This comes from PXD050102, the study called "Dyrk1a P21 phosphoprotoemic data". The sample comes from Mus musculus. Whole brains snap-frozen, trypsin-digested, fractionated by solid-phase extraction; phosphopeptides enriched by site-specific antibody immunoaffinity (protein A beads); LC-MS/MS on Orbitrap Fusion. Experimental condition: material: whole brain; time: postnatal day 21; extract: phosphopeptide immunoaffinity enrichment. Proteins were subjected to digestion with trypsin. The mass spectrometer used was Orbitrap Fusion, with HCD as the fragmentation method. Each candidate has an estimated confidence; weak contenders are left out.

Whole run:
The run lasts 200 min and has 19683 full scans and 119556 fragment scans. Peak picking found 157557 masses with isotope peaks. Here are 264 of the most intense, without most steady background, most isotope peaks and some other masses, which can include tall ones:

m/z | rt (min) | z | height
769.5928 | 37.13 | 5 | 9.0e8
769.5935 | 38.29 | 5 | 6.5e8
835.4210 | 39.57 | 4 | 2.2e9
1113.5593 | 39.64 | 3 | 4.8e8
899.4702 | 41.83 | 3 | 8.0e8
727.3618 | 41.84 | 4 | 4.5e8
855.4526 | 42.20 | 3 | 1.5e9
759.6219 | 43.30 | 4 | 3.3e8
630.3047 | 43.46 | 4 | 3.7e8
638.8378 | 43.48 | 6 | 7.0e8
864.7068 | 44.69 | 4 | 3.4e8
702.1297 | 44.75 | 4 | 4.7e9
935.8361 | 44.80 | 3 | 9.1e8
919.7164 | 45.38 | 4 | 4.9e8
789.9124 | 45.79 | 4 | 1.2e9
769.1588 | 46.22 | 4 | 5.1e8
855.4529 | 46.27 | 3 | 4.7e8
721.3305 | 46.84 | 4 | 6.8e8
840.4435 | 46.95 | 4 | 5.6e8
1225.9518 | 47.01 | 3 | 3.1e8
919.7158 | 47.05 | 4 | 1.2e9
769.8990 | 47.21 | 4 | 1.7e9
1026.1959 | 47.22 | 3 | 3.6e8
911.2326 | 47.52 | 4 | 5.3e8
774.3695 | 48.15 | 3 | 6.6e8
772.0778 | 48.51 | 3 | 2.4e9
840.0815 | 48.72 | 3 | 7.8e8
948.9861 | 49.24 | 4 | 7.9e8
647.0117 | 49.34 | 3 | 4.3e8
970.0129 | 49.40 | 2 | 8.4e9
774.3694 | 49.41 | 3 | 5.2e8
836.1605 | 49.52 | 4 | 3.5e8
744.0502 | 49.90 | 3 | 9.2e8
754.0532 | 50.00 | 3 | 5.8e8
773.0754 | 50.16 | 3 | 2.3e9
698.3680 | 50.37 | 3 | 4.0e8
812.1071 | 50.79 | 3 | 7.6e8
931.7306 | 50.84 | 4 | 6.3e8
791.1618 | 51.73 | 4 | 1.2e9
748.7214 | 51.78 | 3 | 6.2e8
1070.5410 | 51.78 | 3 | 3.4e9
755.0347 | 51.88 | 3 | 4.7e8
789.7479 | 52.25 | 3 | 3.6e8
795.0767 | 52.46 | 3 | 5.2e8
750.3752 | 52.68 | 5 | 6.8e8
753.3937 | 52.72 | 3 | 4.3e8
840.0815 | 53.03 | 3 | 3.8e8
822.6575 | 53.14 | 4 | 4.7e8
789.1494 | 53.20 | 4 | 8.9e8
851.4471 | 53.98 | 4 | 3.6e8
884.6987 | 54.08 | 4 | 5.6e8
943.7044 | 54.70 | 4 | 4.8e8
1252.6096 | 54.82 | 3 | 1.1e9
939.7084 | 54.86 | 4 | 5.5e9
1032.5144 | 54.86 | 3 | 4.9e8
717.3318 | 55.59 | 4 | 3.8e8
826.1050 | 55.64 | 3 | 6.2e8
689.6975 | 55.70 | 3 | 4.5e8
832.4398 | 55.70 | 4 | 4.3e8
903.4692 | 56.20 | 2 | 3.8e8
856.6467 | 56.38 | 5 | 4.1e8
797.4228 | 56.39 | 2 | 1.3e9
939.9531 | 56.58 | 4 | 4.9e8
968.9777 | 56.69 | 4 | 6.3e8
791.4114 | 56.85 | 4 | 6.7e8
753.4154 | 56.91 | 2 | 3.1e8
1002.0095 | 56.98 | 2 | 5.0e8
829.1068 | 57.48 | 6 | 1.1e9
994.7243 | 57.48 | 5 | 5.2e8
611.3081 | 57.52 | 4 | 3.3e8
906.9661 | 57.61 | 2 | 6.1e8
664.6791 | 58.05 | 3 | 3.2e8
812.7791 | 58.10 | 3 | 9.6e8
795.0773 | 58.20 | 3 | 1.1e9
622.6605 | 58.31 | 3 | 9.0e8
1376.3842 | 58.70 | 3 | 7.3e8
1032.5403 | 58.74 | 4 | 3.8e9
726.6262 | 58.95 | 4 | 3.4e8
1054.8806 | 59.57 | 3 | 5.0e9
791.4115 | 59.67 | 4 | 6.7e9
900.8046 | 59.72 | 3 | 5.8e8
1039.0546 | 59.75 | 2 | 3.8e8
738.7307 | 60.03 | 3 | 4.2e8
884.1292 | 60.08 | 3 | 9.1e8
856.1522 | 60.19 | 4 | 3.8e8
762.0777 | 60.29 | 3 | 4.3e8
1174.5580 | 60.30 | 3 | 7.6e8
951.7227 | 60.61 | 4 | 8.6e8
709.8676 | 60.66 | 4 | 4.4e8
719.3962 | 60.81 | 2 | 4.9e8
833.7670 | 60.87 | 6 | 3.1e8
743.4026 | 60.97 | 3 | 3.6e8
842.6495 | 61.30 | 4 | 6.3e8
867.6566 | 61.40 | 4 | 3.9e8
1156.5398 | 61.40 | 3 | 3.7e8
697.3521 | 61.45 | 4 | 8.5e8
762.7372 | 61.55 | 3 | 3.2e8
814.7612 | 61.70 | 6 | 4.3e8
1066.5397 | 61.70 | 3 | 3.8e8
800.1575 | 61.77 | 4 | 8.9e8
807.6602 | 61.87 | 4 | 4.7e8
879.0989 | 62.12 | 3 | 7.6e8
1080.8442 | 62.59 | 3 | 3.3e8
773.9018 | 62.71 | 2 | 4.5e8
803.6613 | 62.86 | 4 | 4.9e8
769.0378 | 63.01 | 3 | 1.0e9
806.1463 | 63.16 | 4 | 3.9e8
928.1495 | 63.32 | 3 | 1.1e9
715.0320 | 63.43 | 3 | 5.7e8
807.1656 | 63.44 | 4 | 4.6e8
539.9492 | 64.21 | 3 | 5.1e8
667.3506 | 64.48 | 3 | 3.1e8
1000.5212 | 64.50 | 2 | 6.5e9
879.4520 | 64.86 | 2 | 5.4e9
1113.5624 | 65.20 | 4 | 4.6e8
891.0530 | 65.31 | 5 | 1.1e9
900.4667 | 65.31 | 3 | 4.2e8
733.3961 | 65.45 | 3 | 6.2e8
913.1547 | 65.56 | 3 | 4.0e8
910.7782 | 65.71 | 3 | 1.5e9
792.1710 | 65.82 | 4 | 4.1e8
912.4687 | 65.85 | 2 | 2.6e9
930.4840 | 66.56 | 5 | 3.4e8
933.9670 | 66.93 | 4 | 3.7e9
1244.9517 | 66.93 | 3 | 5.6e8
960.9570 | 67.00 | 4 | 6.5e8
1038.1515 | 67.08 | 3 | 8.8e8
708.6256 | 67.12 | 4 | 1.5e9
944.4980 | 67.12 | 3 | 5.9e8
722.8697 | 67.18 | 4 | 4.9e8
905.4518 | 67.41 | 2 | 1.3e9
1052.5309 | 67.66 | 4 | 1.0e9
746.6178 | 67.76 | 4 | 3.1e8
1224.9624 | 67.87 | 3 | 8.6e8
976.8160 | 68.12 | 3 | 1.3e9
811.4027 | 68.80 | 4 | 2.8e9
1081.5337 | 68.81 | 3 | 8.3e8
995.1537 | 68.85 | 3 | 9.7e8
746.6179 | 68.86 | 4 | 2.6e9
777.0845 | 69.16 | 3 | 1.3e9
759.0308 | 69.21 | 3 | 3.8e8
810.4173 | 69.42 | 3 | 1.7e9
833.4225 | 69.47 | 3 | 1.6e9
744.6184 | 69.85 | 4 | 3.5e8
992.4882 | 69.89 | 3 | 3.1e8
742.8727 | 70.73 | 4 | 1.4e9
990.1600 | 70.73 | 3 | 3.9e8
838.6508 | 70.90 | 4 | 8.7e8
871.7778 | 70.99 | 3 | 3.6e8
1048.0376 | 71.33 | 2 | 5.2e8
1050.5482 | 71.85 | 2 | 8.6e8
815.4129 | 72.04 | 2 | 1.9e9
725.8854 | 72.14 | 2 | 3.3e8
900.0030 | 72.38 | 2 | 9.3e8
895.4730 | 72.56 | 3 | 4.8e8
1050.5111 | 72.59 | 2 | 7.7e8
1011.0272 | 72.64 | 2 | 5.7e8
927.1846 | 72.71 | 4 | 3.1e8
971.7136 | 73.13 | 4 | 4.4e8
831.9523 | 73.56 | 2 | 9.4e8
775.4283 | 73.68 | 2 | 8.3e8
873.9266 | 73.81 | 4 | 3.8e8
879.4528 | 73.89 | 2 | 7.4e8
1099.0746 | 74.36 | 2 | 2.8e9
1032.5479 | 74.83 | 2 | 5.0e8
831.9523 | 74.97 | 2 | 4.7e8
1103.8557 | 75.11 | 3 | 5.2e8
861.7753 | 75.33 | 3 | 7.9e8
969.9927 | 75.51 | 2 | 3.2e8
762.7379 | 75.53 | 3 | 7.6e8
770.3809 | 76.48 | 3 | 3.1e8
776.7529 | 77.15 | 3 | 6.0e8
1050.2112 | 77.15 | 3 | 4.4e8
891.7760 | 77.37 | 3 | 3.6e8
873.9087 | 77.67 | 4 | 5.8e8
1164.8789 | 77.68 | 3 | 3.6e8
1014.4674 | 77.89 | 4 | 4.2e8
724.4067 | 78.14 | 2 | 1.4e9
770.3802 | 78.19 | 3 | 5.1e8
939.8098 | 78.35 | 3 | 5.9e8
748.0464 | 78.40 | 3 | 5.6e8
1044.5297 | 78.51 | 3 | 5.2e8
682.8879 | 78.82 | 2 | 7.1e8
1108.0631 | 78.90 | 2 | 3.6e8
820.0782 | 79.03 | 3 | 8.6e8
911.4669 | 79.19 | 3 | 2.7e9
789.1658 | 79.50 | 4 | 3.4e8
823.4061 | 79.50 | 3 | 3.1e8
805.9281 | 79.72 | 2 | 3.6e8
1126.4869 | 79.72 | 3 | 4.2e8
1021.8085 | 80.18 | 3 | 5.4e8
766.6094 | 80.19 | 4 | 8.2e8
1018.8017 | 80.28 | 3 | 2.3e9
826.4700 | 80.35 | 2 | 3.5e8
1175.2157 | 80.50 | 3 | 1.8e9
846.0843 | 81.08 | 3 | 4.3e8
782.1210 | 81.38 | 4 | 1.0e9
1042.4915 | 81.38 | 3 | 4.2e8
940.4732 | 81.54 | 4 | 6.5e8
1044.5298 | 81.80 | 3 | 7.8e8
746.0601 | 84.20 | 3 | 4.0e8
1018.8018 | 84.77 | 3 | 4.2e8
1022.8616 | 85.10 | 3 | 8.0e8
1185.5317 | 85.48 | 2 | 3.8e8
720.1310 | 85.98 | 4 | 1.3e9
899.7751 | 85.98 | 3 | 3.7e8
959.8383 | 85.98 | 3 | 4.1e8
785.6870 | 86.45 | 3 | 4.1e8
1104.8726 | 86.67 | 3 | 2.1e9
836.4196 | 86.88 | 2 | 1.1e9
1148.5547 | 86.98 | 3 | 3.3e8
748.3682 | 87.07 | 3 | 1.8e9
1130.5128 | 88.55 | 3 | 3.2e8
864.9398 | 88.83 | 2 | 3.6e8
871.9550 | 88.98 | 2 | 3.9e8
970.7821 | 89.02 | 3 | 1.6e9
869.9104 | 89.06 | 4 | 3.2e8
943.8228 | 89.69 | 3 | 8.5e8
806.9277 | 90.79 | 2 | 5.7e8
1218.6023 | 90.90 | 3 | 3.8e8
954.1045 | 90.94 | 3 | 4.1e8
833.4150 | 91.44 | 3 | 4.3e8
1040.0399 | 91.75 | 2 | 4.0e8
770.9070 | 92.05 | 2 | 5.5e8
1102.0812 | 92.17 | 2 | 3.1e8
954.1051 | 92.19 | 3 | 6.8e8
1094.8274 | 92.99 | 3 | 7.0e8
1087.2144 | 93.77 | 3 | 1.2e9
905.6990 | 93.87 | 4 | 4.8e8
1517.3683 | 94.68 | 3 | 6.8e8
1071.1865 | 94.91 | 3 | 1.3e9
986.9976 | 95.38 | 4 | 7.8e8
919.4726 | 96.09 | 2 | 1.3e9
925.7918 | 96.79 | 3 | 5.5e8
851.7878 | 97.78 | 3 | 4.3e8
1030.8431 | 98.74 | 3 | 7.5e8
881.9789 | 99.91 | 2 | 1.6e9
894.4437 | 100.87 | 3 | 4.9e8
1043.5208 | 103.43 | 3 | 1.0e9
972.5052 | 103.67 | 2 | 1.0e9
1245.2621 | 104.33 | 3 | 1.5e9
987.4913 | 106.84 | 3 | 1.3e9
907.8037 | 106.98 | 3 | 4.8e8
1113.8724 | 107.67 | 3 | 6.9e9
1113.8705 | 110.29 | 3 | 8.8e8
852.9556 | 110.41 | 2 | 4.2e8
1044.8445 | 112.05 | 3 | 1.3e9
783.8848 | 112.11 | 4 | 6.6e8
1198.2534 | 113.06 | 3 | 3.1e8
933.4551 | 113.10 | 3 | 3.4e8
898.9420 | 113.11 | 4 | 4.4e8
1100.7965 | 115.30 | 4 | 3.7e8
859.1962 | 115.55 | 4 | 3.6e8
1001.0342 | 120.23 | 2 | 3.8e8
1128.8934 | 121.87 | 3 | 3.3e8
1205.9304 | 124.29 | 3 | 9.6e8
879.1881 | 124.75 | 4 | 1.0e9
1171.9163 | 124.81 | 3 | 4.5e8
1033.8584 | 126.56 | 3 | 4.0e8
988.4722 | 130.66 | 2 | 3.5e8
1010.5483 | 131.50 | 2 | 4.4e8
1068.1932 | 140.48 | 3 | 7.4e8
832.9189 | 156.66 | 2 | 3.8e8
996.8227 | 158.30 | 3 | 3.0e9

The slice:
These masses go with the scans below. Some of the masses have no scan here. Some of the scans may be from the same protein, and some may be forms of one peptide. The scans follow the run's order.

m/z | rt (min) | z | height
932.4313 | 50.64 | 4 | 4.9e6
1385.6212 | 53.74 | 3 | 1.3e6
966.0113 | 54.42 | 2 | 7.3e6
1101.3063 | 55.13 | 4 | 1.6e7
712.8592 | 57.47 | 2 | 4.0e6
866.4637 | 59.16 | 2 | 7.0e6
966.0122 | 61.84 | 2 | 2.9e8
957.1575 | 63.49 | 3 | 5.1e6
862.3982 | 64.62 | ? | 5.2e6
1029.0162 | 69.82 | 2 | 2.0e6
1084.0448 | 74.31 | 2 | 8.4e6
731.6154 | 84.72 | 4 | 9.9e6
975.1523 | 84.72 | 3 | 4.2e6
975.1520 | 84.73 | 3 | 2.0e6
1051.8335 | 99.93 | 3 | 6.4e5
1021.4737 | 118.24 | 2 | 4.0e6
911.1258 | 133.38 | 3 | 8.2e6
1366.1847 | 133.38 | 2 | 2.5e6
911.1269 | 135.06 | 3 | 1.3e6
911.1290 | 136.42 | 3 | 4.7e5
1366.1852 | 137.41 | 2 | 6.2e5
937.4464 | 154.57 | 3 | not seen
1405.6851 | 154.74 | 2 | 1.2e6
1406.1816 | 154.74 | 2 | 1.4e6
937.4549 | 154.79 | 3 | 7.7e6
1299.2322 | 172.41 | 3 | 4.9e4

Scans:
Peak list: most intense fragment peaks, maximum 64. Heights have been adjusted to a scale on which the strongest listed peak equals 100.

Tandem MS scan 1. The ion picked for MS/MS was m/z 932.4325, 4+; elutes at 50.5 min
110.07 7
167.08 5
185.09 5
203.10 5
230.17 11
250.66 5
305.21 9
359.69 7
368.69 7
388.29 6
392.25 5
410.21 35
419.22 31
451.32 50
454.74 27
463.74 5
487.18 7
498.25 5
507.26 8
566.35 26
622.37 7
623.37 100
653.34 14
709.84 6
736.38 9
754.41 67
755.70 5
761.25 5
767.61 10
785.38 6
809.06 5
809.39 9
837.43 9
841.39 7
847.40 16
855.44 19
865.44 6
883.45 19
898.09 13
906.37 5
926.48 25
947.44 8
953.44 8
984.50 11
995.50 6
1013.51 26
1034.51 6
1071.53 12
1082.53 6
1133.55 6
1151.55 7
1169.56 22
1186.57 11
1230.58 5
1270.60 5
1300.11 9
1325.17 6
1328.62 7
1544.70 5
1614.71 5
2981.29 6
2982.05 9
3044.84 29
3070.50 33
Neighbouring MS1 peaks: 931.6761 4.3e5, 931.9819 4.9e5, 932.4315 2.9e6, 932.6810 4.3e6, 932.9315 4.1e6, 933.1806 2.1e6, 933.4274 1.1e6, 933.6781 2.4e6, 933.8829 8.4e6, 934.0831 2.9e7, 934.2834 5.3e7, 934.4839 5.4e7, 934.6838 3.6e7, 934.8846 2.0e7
Identified fragments:
y1	451.32
y2	566.35
y3	623.37
y4	754.41
y5	883.45
y6	984.50
y7	1071.53
y8	1186.57
y10	1328.62
y12	1544.70
y13^2+	841.39
y21^2+	1230.58
b1	392.25
b4	653.34
b6	855.44
b7	926.48
b8	1013.51
y5-H2O	865.44
b5-H2O	736.38
b6-H2O	837.43
b8-H2O	995.50
b9-H2O	1082.53
b10-H3PO4	1169.56
int PS-H2O	167.08
int PS	185.09
int TT	203.10
imm(H)	110.07
whole tag	305.21
Candidates, best first:
* (tmtpro)-SSSSTTASSS(ph)PSTVVHSAHSEAADSTEMGDK(tmtpro)	75%
* (tmtpro)-SSSSTTASS(ph)SPSTVVHSAHSEAADSTEMGDK(tmtpro)	15%
These differ only in where the modification sits.
From: MAP kinase-activating death domain protein (Madd, Q80U28)

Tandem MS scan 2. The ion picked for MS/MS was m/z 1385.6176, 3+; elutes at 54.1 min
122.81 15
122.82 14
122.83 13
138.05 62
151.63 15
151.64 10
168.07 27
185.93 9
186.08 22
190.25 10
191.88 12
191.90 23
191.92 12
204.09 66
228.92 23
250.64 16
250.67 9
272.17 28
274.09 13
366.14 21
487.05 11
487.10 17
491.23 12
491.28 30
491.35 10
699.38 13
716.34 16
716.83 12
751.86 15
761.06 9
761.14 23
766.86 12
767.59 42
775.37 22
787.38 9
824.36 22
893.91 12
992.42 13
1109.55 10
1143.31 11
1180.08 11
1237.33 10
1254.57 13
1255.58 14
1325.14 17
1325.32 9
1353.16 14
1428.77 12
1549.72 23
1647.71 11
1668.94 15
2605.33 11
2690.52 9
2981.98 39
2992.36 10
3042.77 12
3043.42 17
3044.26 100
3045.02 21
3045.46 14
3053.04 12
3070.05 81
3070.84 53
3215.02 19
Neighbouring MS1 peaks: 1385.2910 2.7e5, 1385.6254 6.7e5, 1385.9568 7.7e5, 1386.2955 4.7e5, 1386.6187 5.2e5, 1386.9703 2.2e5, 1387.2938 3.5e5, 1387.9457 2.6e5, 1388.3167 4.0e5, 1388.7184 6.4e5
Identified fragments:
y2	272.17
y8	992.42
y15	1647.71
y15^2+	824.36
b2	491.28
b4	699.38
b12^2+	716.34
b13^2+	751.86
b14^2+	787.38
b24^2+	1254.57
y15-H3PO4	1549.72
y15-H3PO4^2+	775.37
b17-H2O^2+	893.91
Candidates, best first:
* (tmtpro)-EGAHTSGASEEAAAGSSESGSTLQ(deam)PPSADSTPDVNQS(ph)PR	35%
* (tmtpro)-EGAHTSGASEEAAAGSSESGSTLQPPSADSTPDVNQS(ph)PR at M+1	25%
The extra dalton could be deamidation or an isotope peak.
From: a variant or close relative of MAP kinase-activating death domain protein (Madd, Q80U28), if the peptide is right

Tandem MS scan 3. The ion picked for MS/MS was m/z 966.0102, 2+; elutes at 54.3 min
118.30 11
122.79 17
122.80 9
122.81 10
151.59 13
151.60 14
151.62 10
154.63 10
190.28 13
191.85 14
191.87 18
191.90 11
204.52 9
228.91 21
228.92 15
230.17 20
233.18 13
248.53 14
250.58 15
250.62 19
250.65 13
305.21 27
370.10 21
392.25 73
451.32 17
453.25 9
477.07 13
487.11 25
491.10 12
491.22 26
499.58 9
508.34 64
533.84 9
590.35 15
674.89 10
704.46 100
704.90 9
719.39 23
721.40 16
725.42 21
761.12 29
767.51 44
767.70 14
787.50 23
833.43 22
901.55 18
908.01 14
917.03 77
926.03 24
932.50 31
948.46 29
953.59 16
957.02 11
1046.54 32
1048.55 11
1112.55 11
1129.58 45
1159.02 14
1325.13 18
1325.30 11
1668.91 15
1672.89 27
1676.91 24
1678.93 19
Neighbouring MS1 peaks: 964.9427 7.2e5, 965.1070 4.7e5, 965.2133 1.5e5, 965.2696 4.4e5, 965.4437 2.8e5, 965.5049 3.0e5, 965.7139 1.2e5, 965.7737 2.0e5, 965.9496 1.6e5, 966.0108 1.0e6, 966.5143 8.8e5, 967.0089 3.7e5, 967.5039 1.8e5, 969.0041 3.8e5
Identified fragments:
y1	451.32
y2	508.34
y4	704.46
b1	392.25
b3	590.35
b4	719.39
b5	833.43
b6	932.50
b7	1046.54
y5-H3PO4	787.50
y6-H3PO4	901.55
y11-H3PO4^2+	721.40
b8-H3PO4	1129.58
precursor-H3PO4^2+	917.03
precursor-H2O^2+	957.02
whole tag	305.21
Candidates, best first:
* (tmtpro)-SPTENVNT(ph)PVGK(tmtpro)	99%
From: MAP kinase-activating death domain protein (Madd, Q80U28)

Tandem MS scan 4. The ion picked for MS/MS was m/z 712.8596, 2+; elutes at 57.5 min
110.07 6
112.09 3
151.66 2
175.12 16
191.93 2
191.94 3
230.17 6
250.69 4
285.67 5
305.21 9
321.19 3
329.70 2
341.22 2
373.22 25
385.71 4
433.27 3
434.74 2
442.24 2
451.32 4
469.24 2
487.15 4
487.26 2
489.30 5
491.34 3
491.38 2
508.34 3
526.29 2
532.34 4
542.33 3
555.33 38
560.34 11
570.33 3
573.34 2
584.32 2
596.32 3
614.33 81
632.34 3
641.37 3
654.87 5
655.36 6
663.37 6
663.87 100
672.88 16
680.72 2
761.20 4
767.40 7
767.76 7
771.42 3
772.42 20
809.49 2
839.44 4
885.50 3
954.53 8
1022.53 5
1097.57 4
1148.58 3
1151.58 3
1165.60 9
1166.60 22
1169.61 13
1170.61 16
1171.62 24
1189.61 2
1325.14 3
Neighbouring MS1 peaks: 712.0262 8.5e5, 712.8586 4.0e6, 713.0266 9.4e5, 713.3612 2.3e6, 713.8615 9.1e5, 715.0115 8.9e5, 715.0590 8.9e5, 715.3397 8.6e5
Identified fragments:
y1	175.12
y3	373.22
b2	489.30
b3	560.34
b5	772.42
b6	885.50
y4-H3PO4	442.24
y5-H3PO4	555.33
y7-H3PO4	767.40
b7-H3PO4	954.53
a3	532.34
precursor-H3PO4^2+	663.87
imm(R-NH3)	112.09
whole tag	305.21
Candidates, best first:
* (tmtpro)-PSAPDLS(ph)PTR	99%
From: Isoform 2 of Sorbin and SH3 domain-containing protein 2 (Sorbs2, Q3UTJ2-2) (or a close relative)

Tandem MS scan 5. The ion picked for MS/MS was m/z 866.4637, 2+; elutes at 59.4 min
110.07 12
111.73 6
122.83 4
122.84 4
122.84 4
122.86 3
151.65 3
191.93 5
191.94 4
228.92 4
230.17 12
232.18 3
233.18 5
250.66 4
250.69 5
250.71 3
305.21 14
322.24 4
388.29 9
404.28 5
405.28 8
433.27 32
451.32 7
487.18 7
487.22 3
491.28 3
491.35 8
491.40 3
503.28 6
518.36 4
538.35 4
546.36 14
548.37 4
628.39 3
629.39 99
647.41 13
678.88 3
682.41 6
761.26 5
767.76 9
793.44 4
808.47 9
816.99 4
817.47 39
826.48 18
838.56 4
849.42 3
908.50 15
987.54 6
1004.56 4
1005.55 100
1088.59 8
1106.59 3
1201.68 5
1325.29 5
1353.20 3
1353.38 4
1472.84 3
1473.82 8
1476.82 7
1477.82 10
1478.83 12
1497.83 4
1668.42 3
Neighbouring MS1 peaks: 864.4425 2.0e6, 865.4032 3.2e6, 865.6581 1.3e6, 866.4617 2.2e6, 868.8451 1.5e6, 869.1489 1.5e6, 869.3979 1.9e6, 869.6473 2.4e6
Identified fragments:
y1	451.32
y2	538.35
y4	682.41
y6	908.50
y7	1005.55
y7^2+	503.28
b1	433.27
b2	546.36
y5-H2O	793.44
y7-H2O	987.54
y8-H3PO4	1088.59
y9-H3PO4	1201.68
b3-H3PO4	629.39
a1	405.28
a2	518.36
precursor-H3PO4^2+	817.47
whole tag	305.21
Candidates, best first:
* (tmtpro)-QLT(ph)PPEGSSK(tmtpro)	99%
From: Eukaryotic translation initiation factor 3 subunit C (Eif3c, Q8R1B4)

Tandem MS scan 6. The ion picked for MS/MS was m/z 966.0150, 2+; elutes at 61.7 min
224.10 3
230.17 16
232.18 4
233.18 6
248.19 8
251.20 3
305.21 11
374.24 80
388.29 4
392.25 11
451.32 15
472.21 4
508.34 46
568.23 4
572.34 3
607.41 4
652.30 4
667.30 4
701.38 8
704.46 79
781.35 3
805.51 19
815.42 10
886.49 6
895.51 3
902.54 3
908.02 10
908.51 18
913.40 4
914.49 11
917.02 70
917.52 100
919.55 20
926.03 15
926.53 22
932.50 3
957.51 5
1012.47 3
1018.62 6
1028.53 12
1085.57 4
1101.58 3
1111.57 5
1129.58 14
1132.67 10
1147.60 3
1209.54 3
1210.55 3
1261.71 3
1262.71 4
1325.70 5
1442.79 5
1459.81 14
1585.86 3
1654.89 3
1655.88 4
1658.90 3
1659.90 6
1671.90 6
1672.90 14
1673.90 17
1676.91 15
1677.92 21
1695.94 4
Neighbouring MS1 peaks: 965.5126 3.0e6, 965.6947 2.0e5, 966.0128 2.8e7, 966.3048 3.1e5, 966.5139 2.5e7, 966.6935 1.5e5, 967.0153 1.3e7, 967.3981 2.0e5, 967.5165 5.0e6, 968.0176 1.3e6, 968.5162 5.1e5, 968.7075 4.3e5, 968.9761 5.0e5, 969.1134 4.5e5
Same precursor as scan 3, but 7 min later. A modification may sit on another residue here, which would move the fragments between the two sites. The peaks in common include that scan's y1, y2 and y4.
Identified fragments:
y1	451.32
y2	508.34
y3	607.41
y4	704.46
y5	805.51
y6	919.55
y7	1018.62
y8	1132.67
y9	1261.71
y11	1459.81
b1	472.21
b5	913.40
b6	1012.47
y11-NH3	1442.79
b3-H3PO4	572.34
b3-H2O	652.30
b4-H3PO4	701.38
b4-H2O	781.35
b5-H3PO4	815.42
b6-H3PO4	914.49
b7-H3PO4	1028.53
b8-H3PO4	1129.58
b8-H2O	1209.54
b10-H3PO4	1325.70
precursor-H3PO4^2+	917.02
whole tag	305.21
precursor-H3PO4^2+ M+1	917.52
b8-H2O M+1	1210.55
y9 M+1	1262.71
Candidates, best first:
* (tmtpro)-S(ph)PTENVNTPVGK(tmtpro)	99%
From: MAP kinase-activating death domain protein (Madd, Q80U28)

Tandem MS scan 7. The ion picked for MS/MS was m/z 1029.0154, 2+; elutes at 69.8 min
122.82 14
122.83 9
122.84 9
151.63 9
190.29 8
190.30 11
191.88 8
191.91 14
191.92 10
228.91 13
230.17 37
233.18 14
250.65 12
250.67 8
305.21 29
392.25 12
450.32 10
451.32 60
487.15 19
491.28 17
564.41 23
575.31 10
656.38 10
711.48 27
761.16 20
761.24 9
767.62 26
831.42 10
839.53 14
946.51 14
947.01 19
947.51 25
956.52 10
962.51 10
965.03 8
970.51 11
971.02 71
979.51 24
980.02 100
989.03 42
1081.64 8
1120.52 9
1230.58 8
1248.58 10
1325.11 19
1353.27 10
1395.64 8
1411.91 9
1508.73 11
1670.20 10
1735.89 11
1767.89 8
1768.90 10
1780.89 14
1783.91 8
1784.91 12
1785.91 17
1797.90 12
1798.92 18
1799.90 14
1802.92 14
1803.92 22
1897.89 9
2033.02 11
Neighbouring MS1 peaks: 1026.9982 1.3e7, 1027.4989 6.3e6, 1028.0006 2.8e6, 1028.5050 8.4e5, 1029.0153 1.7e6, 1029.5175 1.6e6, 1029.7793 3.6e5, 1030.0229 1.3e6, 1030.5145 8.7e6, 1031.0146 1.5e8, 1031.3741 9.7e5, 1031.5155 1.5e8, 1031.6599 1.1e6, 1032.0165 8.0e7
Identified fragments:
y1	451.32
y2	564.41
y3	711.48
y4	839.53
y6	1081.64
b1	392.25
b3-H3PO4	575.31
b8-H3PO4	1120.52
b9-H3PO4	1248.58
b10-H3PO4	1395.64
b11-H3PO4	1508.73
precursor-H3PO4^2+	980.02
whole tag	305.21
Candidates, best first:
* (tmtpro)-SS(ph)NSSENQQFLK(tmtpro)	60%
* (tmtpro)-SSNS(ph)SENQQFLK(tmtpro)	25%
* (tmtpro)-SSNSS(ph)ENQQFLK(tmtpro)	10%
These differ only in where the modification sits.
From: MAP kinase-activating death domain protein (Madd, Q80U28)

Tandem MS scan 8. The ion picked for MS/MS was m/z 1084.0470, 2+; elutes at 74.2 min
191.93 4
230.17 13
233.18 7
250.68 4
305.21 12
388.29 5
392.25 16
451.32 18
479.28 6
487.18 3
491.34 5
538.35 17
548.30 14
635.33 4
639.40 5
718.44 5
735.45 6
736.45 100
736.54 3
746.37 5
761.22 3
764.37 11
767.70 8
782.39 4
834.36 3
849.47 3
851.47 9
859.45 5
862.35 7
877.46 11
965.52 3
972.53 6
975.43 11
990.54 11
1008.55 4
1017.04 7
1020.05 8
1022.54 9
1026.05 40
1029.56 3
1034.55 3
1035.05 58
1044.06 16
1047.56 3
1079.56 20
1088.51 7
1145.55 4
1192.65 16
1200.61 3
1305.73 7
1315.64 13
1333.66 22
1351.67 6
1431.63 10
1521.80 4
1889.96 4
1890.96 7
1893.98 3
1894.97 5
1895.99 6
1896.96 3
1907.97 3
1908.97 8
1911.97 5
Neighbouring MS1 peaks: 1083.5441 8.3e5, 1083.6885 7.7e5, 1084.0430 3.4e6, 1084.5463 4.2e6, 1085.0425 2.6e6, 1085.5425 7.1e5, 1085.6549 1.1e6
Identified fragments:
y1	451.32
y2	538.35
y3	639.40
y4	736.45
y5	851.47
y6	965.52
y7	1022.54
y8	1079.56
y9	1192.65
y10	1305.73
y12	1521.80
b1	392.25
b2	479.28
b5	862.35
b6	975.43
b7	1088.51
b8	1145.55
b11	1431.63
y4-H2O	718.44
b3-H3PO4	548.30
b4-H3PO4	635.33
b5-H3PO4	764.37
b6-H3PO4	877.46
b7-H3PO4	990.54
b8-H3PO4	1047.56
b11-H3PO4	1333.66
a5	834.36
precursor-H3PO4^2+	1035.05
whole tag	305.21
Candidates, best first:
* (tmtpro)-SSS(ph)SEILGGNDPTSK(tmtpro)	90%
* (tmtpro)-SSSS(ph)EILGGNDPTSK(tmtpro)	5%
These differ only in where the modification sits.
From: X-linked retinitis pigmentosa GTPase regulator (Rpgr, Q9R0X5)

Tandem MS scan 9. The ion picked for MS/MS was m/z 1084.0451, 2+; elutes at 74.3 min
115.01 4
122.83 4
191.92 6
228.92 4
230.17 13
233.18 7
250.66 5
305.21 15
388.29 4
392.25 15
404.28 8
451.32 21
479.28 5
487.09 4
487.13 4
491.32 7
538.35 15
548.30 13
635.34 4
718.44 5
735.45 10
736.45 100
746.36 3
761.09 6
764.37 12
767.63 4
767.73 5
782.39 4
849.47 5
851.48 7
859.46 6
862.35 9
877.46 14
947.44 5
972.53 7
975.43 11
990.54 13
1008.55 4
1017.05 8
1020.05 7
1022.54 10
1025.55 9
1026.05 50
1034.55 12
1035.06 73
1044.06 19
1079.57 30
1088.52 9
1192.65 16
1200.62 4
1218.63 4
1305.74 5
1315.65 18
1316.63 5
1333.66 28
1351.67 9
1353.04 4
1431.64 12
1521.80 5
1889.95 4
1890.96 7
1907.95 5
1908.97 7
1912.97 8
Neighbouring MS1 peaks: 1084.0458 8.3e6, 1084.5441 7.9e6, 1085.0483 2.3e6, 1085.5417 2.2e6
Same precursor as scan 8 and at about the same time. Recurring here: that scan's y2, y4, y5, y7, y8, y9, y10 and y12.
Identified fragments:
y1	451.32
y2	538.35
y4	736.45
y5	851.48
y7	1022.54
y8	1079.57
y9	1192.65
y10	1305.74
y12	1521.80
b1	392.25
b2	479.28
b5	862.35
b6	975.43
b7	1088.52
b11	1431.64
y4-H2O	718.44
b3-H3PO4	548.30
b4-H3PO4	635.34
b5-H3PO4	764.37
b6-H3PO4	877.46
b7-H3PO4	990.54
b10-H3PO4	1218.63
b11-H3PO4	1333.66
a6	947.44
precursor-H3PO4^2+	1035.06
whole tag	305.21
Candidates, best first:
* (tmtpro)-SSS(ph)SEILGGNDPTSK(tmtpro)	90%
* (tmtpro)-SSSS(ph)EILGGNDPTSK(tmtpro)	5%
These differ only in where the modification sits.
From: X-linked retinitis pigmentosa GTPase regulator (Rpgr, Q9R0X5)

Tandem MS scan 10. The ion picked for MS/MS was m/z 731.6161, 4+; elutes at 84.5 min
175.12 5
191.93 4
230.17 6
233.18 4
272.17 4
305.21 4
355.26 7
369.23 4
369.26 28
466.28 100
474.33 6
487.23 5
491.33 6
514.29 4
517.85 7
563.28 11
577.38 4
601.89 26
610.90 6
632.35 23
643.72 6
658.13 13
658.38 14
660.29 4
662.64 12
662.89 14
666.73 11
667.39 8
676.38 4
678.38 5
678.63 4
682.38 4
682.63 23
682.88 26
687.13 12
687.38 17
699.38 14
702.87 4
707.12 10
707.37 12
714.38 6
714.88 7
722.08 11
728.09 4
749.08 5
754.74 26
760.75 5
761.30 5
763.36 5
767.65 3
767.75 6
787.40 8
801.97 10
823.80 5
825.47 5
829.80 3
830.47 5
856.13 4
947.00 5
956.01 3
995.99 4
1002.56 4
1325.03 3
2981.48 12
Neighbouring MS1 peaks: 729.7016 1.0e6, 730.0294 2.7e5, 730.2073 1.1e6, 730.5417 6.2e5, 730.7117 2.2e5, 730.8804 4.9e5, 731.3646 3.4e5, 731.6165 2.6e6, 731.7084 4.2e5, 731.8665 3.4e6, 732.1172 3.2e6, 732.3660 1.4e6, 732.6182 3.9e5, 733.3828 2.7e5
Identified fragments:
y1	175.12
y2	272.17
y3	369.23
y4	466.28
b1^2+	369.26
b3^2+	474.33
b4^2+	517.85
b13^3+	676.38
y6-H3PO4	632.35
y10-H3PO4^2+	563.28
y14-H3PO4^2+	763.36
b6-H3PO4^2+	601.89
b10-H3PO4^2+	801.97
precursor-H3PO4^4+	707.12
whole tag	305.21
precursor-H3PO4^4+ M+1	707.37
Candidates, best first:
* (tmtpro)-K(tmtpro)PLSVS(ph)PSTDGLRS(ph)PS(ph)PPPR	90%
From: Isoform 2 of Sorbin and SH3 domain-containing protein 2 (Sorbs2, Q3UTJ2-2) (or a close relative)

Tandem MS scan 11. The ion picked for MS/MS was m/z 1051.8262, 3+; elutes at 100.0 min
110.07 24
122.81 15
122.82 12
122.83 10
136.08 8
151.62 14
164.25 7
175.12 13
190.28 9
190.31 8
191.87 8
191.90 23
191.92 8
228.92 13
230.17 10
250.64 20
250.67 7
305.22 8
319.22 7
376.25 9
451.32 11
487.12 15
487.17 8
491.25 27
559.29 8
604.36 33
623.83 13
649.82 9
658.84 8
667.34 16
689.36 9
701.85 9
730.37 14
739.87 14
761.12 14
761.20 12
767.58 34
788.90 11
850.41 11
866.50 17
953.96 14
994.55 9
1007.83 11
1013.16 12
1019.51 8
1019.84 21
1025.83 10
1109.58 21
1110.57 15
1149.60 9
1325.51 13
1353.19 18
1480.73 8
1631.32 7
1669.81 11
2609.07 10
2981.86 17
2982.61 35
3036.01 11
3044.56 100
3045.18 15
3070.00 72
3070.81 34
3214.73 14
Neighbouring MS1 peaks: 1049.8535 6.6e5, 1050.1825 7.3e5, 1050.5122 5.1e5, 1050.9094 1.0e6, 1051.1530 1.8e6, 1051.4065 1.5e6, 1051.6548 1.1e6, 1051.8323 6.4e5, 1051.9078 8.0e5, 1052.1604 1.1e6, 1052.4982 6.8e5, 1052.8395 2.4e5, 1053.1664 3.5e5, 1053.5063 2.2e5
Identified fragments:
y1	175.12
b1	376.25
b3	604.36
b5	866.50
b6	994.55
b7	1109.58
b8^2+	623.83
b9^2+	667.34
b12^2+	788.90
b15^2+	953.96
y5-H3PO4	559.29
y7-H3PO4	850.41
y10-H3PO4	1149.60
b10-H2O^2+	701.85
b11-H2O^2+	730.37
imm(H)	110.07
imm(Y)	136.08
whole tag	305.22
Candidates, best first:
* (tmtpro)-ALDYVQDHSSGVSNEVSIYQS(ph)SIDR	55%
* (tmtpro)-ALDYVQDHSSGVSNEVSIYQSS(ph)IDR	40%
These differ only in where the modification sits.
From: Isoform 2 of Sorbin and SH3 domain-containing protein 2 (Sorbs2, Q3UTJ2-2) (or a close relative)

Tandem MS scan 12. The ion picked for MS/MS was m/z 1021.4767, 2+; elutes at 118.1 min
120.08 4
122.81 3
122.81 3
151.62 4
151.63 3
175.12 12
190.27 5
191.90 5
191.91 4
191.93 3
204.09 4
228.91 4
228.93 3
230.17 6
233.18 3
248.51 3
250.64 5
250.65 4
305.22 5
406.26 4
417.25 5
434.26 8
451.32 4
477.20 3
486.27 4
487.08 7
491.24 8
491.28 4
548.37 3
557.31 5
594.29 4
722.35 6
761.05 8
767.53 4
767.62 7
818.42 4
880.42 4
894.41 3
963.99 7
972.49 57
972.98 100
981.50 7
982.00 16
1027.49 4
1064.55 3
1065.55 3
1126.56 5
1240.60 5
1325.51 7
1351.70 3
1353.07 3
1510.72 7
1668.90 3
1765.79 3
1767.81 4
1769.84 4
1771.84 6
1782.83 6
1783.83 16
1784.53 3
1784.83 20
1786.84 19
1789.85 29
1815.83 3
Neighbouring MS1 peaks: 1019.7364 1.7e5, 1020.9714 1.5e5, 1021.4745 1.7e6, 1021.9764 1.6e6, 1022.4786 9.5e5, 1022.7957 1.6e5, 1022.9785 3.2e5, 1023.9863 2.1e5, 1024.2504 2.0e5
Identified fragments:
y1	175.12
y3	417.25
b1	434.26
b2	594.29
b4	722.35
b6	880.42
b7	1027.49
b8	1126.56
b9	1240.60
y4-H3PO4	486.27
y5-H3PO4	557.31
y7-H3PO4	818.42
y9-H3PO4	1064.55
y14-H3PO4	1510.72
b14-H3PO4	1769.84
a1	406.26
precursor-H3PO4^2+	972.49
imm(F)	120.08
whole tag	305.22
precursor-H3PO4^2+ M+1	972.98
y9-H3PO4 M+1	1065.55
Candidates, best first:
* (tmtpro)-EC(cam)GAGTFVNFAS(ph)LER	99%
From: Receptor-type tyrosine-protein phosphatase O (Ptpro, E9Q612)

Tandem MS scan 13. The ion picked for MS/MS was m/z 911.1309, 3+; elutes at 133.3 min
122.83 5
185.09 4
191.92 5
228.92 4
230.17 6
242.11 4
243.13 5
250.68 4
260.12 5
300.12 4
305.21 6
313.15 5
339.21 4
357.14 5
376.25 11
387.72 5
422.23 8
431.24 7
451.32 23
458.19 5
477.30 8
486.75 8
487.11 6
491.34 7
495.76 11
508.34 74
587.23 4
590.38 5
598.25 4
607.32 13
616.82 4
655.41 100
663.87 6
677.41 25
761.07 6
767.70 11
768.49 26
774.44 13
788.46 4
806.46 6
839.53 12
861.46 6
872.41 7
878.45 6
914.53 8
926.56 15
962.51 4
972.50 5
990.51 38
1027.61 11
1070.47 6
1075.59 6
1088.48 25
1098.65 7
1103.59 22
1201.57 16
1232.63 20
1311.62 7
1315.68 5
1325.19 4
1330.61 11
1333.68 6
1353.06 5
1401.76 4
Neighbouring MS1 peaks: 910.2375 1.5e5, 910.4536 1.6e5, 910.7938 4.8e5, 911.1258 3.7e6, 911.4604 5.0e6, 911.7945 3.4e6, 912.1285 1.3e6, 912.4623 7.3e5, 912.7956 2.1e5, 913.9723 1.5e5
Identified fragments:
y1	451.32
y2	508.34
y3	655.41
y4	768.49
y5	839.53
y6	926.56
y7	1027.61
y8	1098.65
b1	376.25
b2	477.30
b3	590.38
b5	872.41
b7	1088.48
b8	1201.57
b9	1330.61
b5-H3PO4	774.44
b6-H3PO4	861.46
b7-H3PO4	990.51
b7-H2O	1070.47
b8-H3PO4	1103.59
b9-H3PO4	1232.63
b10-H3PO4	1333.68
int SAT-H2O	242.11
int EI	243.13
int SAT	260.12
whole tag	305.21
Candidates, best first:
* (tmtpro)-ATLS(ph)DSEIETNSATSAIFGK(tmtpro) at M+1	80%
* (tmtpro)-ATLSDS(ph)EIETNSATSAIFGK(tmtpro) at M+1	15%
These differ only in where the modification sits.
From: MAP kinase-activating death domain protein (Madd, Q80U28)

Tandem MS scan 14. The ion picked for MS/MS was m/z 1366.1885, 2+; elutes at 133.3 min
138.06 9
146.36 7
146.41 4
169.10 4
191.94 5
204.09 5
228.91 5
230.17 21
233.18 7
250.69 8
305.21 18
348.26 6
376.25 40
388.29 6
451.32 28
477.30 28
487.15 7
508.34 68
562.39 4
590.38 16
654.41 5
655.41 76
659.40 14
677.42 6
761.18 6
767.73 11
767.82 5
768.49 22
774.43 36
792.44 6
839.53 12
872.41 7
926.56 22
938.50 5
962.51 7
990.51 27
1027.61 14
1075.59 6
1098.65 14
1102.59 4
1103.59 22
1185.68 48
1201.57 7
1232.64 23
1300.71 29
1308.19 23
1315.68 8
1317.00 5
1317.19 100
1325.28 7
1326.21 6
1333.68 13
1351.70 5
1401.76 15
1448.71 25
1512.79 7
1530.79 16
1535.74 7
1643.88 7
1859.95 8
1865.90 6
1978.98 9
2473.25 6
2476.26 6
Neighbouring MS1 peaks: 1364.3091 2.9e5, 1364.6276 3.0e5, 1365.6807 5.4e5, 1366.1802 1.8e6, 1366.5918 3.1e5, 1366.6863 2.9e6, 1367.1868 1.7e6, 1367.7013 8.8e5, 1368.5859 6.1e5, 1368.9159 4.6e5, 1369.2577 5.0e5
Identified fragments:
y1	451.32
y2	508.34
y3	655.41
y4	768.49
y5	839.53
y6	926.56
y7	1027.61
y8	1098.65
y9	1185.68
y10	1300.71
b1	376.25
b2	477.30
b3	590.38
b4	677.42
b5	792.44
y12-H3PO4	1512.79
b4-H2O	659.40
b5-H2O	774.43
b7-H2O	990.51
b8-H2O	1103.59
b9-H2O	1232.64
b10-H3PO4	1333.68
b11-H3PO4	1448.71
b12-H3PO4	1535.74
b16-H3PO4	1865.90
b17-H3PO4	1978.98
a1	348.26
a3	562.39
precursor-H3PO4^2+	1317.19
whole tag	305.21
Candidates, best first:
* (tmtpro)-ATLSDSEIET(ph)N(deam)SATSAIFGK(tmtpro)	70%
* (tmtpro)-ATLSDS(ph)EIETNSATSAIFGK(tmtpro) at M+1	15%
From: MAP kinase-activating death domain protein (Madd, Q80U28)

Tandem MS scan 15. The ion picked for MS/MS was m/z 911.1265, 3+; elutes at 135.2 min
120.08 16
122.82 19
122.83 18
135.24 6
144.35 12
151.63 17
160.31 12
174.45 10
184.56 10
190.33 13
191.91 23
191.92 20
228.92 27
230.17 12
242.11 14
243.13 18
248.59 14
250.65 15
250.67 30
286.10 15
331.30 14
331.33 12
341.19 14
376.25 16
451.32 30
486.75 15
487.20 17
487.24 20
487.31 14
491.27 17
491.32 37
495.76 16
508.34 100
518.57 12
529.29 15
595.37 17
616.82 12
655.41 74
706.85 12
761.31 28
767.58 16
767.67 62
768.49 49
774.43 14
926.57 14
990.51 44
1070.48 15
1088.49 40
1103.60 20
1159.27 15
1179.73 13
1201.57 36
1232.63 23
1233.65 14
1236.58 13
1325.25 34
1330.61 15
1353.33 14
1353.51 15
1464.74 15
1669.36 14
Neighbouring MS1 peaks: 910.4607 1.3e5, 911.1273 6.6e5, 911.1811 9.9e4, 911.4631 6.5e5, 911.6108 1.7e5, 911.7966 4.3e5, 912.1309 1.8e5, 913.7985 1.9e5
Identified fragments:
y1	451.32
y2	508.34
y3	655.41
y4	768.49
y6	926.57
b1	376.25
b7	1088.49
b8	1201.57
b9	1330.61
b5-H3PO4	774.43
b7-H3PO4	990.51
b7-H2O	1070.48
b8-H3PO4	1103.60
b9-H3PO4	1232.63
int EI	243.13
imm(F)	120.08
Candidates, best first:
* (tmtpro)-ATLS(ph)DSEIETNSATSAIFGK(tmtpro) at M+1	75%
* (tmtpro)-AT(ph)LSDSEIETNSATSAIFGK(tmtpro) at M+1	15%
* (tmtpro)-AT(ph)LSDSEIETN(deam)SATSAIFGK(tmtpro)	5%
From: MAP kinase-activating death domain protein (Madd, Q80U28)

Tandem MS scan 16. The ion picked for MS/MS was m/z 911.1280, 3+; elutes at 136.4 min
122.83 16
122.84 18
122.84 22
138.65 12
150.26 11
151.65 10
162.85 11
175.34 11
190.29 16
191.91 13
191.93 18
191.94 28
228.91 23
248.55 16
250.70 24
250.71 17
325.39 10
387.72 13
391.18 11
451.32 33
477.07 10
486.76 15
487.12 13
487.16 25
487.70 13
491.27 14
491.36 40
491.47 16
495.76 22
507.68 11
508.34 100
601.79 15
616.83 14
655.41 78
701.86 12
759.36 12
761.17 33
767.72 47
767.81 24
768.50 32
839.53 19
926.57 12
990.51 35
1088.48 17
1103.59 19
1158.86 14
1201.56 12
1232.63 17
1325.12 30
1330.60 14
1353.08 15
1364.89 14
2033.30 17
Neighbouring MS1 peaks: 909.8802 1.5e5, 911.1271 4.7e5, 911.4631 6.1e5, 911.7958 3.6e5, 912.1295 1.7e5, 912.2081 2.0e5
Identified fragments:
y1	451.32
y2	508.34
y3	655.41
y4	768.50
y5	839.53
y6	926.57
b7	1088.48
b8	1201.56
b9	1330.60
b7-H3PO4	990.51
b8-H3PO4	1103.59
b9-H3PO4	1232.63
Candidates, best first:
* (tmtpro)-ATLS(ph)DSEIETNSATSAIFGK(tmtpro) at M+1	60%
* (tmtpro)-AT(ph)LSDSEIETNSATSAIFGK(tmtpro) at M+1	15%
* (tmtpro)-ATLSDS(ph)EIETNSATSAIFGK(tmtpro) at M+1	10%
These differ only in where the modification sits.
From: MAP kinase-activating death domain protein (Madd, Q80U28)

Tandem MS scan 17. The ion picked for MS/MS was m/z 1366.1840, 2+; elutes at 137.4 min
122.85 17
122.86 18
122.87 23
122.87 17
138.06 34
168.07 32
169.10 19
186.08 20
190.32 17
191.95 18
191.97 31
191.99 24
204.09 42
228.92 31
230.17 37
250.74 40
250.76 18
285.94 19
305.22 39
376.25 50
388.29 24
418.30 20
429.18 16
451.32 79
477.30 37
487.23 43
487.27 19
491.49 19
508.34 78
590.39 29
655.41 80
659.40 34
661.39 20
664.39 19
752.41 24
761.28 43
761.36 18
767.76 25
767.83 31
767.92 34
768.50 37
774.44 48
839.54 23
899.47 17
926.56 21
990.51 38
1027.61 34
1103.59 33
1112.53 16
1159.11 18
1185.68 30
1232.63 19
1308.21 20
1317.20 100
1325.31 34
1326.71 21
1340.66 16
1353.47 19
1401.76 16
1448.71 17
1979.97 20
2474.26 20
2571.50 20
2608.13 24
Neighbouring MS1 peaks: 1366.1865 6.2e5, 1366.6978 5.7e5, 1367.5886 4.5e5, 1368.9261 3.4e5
Identified fragments:
y1	451.32
y2	508.34
y3	655.41
y4	768.50
y5	839.54
y6	926.56
y7	1027.61
y9	1185.68
y11	1401.76
b1	376.25
b2	477.30
b3	590.39
b4-H3PO4	659.40
b5-H3PO4	774.44
b7-H3PO4	990.51
b8-H3PO4	1103.59
b9-H3PO4	1232.63
b11-H3PO4	1448.71
precursor-H3PO4^2+	1317.20
whole tag	305.22
Candidates, best first:
* (tmtpro)-ATLS(ph)DSEIETN(deam)SATSAIFGK(tmtpro)	90%
From: MAP kinase-activating death domain protein (Madd, Q80U28)

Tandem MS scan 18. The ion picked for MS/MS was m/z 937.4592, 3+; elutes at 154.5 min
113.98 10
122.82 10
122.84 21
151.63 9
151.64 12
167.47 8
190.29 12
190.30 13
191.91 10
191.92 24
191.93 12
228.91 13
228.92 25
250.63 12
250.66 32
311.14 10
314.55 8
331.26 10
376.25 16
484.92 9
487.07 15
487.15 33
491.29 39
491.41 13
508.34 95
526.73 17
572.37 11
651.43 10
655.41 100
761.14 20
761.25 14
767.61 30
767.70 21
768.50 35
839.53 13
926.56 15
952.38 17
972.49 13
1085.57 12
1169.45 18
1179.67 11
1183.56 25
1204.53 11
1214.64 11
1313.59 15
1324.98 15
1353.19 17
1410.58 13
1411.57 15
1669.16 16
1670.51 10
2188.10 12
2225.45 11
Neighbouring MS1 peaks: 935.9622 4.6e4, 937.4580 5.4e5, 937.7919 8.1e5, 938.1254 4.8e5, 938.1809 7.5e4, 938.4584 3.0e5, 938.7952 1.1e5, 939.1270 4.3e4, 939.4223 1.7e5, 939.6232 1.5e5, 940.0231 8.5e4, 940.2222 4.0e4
Against scan 17, this peptide measures about 79.00 Da heavier. The peaks in common include that scan's b1, y2, y3, y4, y5 and y6.
Identified fragments:
y2	508.34
y3	655.41
y4	768.50
y5	839.53
y6	926.56
b1	376.25
b5	952.38
b9	1410.58
b3-H3PO4	572.37
b8-H3PO4	1183.56
b9 M+1	1411.57
Candidates, best first:
* (tmtpro)-AT(ph)LS(ph)DSEIETNSATSAIFGK(tmtpro)	80%
* (tmtpro)-ATLS(ph)DS(ph)EIETNSATSAIFGK(tmtpro)	10%
* (tmtpro)-AT(ph)LSDS(ph)EIETNSATSAIFGK(tmtpro)	5%
These differ only in where the modification sits.
From: MAP kinase-activating death domain protein (Madd, Q80U28)

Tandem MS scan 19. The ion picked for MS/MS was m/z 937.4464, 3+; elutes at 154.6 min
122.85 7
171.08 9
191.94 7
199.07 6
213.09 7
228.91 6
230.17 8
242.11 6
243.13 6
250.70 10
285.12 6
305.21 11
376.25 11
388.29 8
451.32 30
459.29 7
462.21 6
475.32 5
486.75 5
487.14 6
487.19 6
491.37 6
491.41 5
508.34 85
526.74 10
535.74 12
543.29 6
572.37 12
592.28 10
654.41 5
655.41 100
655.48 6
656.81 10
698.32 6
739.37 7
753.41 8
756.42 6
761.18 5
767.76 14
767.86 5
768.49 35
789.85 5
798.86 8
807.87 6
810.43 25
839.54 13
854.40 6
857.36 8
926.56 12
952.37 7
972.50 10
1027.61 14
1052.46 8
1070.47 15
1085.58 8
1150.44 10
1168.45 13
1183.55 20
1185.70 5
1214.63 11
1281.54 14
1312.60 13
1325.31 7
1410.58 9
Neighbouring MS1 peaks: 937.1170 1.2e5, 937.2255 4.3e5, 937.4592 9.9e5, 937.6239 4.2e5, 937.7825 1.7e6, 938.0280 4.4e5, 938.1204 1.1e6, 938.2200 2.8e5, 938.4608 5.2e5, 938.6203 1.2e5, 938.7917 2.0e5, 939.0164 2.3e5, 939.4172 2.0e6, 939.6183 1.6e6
Compared with scan 17, the neutral mass is about 78.96 Da heavier. Shared peaks include that scan's b1, y1, y2, y3, y4, y5, y6 and y7.
Identified fragments:
y1	451.32
y2	508.34
y3	655.41
y4	768.49
y5	839.54
y6	926.56
y7	1027.61
b1	376.25
b5	952.37
b7	1168.45
b8	1281.54
b9	1410.58
b2-H3PO4	459.29
b3-H3PO4	572.37
b4-H3PO4	739.37
b5-H3PO4	854.40
b7-H3PO4	1070.47
b7-H2O	1150.44
b8-H3PO4	1183.55
b9-H3PO4	1312.60
int EI	243.13
whole tag	305.21
Candidates, best first:
* (tmtpro)-AT(ph)LS(ph)DSEIETNSATSAIFGK(tmtpro)	99%
From: MAP kinase-activating death domain protein (Madd, Q80U28)

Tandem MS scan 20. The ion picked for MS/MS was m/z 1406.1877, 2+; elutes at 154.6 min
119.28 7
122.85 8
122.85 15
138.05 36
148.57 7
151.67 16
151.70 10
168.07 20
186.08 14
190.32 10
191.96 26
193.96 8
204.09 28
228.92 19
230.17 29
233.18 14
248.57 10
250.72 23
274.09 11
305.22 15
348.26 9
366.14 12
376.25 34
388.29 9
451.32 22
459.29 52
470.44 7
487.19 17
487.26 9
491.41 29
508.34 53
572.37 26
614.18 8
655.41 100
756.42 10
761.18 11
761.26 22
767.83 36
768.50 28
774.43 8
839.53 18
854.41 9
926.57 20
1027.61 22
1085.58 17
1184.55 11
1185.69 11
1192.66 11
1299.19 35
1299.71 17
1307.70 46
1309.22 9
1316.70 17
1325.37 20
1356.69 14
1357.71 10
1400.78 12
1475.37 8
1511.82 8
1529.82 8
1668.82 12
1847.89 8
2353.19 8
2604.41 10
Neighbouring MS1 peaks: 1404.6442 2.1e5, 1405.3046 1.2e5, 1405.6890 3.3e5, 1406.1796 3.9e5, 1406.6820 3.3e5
Identified fragments:
y1	451.32
y2	508.34
y3	655.41
y4	768.50
y5	839.53
y6	926.57
y7	1027.61
y9	1185.69
y10	1299.71
y11	1400.78
y12	1529.82
b1	376.25
y12-H2O	1511.82
b2-H3PO4	459.29
b3-H3PO4	572.37
b5-H3PO4	774.43
b5-H2O	854.41
a1	348.26
precursor-H3PO4^2+	1356.69
whole tag	305.22
Candidates, best first:
* (tmtpro)-AT(ph)LSDS(ph)EIETNSATSAIFGK(tmtpro) at M+1	90%
* (tmtpro)-AT(ph)LS(ph)DSEIETNSATSAIFGK(tmtpro) at M+1	5%
These differ only in where the modification sits.
From: MAP kinase-activating death domain protein (Madd, Q80U28)

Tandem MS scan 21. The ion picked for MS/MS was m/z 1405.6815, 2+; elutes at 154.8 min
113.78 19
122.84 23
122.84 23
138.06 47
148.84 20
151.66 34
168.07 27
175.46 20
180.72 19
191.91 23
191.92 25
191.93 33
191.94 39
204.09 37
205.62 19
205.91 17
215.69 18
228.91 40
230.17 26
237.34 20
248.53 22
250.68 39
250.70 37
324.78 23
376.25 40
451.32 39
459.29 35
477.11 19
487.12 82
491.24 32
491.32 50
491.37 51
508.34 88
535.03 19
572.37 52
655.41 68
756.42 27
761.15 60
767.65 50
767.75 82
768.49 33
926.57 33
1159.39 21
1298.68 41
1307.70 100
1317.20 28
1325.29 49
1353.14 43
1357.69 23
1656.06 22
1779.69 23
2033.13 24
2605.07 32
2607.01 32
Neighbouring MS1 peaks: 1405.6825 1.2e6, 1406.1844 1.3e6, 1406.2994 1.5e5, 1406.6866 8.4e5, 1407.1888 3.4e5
Identified fragments:
y1	451.32
y2	508.34
y3	655.41
y4	768.49
y6	926.57
b1	376.25
y2-NH3	491.32
b2-H3PO4	459.29
b3-H3PO4	572.37
Candidates, best first:
* (tmtpro)-AT(ph)LSDS(ph)EIETNSATSAIFGK(tmtpro)	30%
* (tmtpro)-AT(ph)LS(ph)DSEIETNSATSAIFGK(tmtpro)	30%
* (tmtpro)-AT(ph)LSDSEIETNS(ph)ATSAIFGK(tmtpro)	10%
* (tmtpro)-AT(ph)LSDSEIET(ph)NSATSAIFGK(tmtpro)	10%
These differ only in where the modification sits.
From: MAP kinase-activating death domain protein (Madd, Q80U28), if the peptide is right

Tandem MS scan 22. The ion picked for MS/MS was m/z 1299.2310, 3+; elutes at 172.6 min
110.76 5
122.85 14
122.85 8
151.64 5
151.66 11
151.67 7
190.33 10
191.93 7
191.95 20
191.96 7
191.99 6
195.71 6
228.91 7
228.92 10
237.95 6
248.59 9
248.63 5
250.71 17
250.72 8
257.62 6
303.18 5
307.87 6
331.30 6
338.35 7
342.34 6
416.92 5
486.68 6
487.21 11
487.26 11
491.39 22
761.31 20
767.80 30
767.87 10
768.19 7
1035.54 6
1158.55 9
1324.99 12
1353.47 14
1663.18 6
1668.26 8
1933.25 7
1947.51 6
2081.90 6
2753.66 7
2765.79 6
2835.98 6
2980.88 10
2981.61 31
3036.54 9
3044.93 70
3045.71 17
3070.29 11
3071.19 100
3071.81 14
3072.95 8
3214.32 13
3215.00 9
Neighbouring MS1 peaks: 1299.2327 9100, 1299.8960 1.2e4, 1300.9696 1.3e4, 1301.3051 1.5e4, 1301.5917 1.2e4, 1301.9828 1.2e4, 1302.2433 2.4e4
Identified fragments: no ion series assigned
Candidates, best first: unknown

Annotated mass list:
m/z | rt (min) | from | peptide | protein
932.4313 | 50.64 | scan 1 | (tmtpro)-SSSSTTASSS(ph)PSTVVHSAHSEAADSTEMGDK(tmtpro) (site uncertain) | Madd
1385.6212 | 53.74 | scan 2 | (tmtpro)-EGAHTSGASEEAAAGSSESGSTLQ(deam)PPSADSTPDVNQS(ph)PR (only a guess) | a variant or close relative of Madd, if the peptide is right
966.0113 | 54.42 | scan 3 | (tmtpro)-SPTENVNT(ph)PVGK(tmtpro) | Madd
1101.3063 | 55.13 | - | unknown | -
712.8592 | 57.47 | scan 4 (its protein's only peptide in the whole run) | (tmtpro)-PSAPDLS(ph)PTR | Sorbs2 (or a close relative) (rests on one peptide)
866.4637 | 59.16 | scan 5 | (tmtpro)-QLT(ph)PPEGSSK(tmtpro) | Eif3c
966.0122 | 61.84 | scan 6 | (tmtpro)-S(ph)PTENVNTPVGK(tmtpro) | Madd
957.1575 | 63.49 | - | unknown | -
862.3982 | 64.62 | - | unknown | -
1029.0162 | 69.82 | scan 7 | (tmtpro)-SS(ph)NSSENQQFLK(tmtpro) (site uncertain) | Madd
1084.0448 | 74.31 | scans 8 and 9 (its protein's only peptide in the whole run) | (tmtpro)-SSS(ph)SEILGGNDPTSK(tmtpro) (site uncertain) | Rpgr (rests on one peptide)
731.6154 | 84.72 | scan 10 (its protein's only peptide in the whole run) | (tmtpro)-K(tmtpro)PLSVS(ph)PSTDGLRS(ph)PS(ph)PPPR | Sorbs2 (or a close relative) (rests on one peptide)
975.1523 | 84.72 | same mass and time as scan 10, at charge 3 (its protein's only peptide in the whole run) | (tmtpro)-K(tmtpro)PLSVS(ph)PSTDGLRS(ph)PS(ph)PPPR | Sorbs2 (or a close relative) (rests on one peptide)
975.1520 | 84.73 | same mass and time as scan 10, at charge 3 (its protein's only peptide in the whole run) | (tmtpro)-K(tmtpro)PLSVS(ph)PSTDGLRS(ph)PS(ph)PPPR | Sorbs2 (or a close relative) (rests on one peptide)
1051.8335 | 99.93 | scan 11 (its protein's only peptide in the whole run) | (tmtpro)-ALDYVQDHSSGVSNEVSIYQS(ph)SIDR (site uncertain) | Sorbs2 (or a close relative) (rests on one peptide)
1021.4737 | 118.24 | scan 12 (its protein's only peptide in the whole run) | (tmtpro)-EC(cam)GAGTFVNFAS(ph)LER | Ptpro (rests on one peptide)
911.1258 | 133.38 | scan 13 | (tmtpro)-ATLS(ph)DSEIETNSATSAIFGK(tmtpro) at M+1 (site uncertain) | Madd
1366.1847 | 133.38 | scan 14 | (tmtpro)-ATLSDSEIET(ph)N(deam)SATSAIFGK(tmtpro) (modification uncertain) | Madd
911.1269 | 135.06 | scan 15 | (tmtpro)-ATLS(ph)DSEIETNSATSAIFGK(tmtpro) at M+1 (modification uncertain) | Madd
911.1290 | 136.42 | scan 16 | (tmtpro)-ATLS(ph)DSEIETNSATSAIFGK(tmtpro) at M+1 (site uncertain) | Madd
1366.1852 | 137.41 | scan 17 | (tmtpro)-ATLS(ph)DSEIETN(deam)SATSAIFGK(tmtpro) | Madd
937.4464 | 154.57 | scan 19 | (tmtpro)-AT(ph)LS(ph)DSEIETNSATSAIFGK(tmtpro) | Madd
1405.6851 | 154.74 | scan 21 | (tmtpro)-AT(ph)LSDS(ph)EIETNSATSAIFGK(tmtpro) (only a guess) | Madd, if the peptide is right
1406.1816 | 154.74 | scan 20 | (tmtpro)-AT(ph)LSDS(ph)EIETNSATSAIFGK(tmtpro) at M+1 (site uncertain) | Madd
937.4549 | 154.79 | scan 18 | (tmtpro)-AT(ph)LS(ph)DSEIETNSATSAIFGK(tmtpro) (site uncertain) | Madd
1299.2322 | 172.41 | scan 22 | unknown | -

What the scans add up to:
- Scans 1, 3, 6, 7, 13, 14, 15, 16, 17, 18, 19 and 20: 4 peptides of MAP kinase-activating death domain protein (Madd, Q80U28). These scans cover residues 699-729, 934-945, 1058-1069 and 1234-1253 of its 1577 residues. Scans 2 and 21 may belong here too.
- Scans 4, 10 and 11: 3 peptides of Isoform 2 of Sorbin and SH3 domain-containing protein 2 (Sorbs2, Q3UTJ2-2). These scans cover residues 340-359, 367-376 and 409-433 of its 1295 residues. Each could also come from a close relative.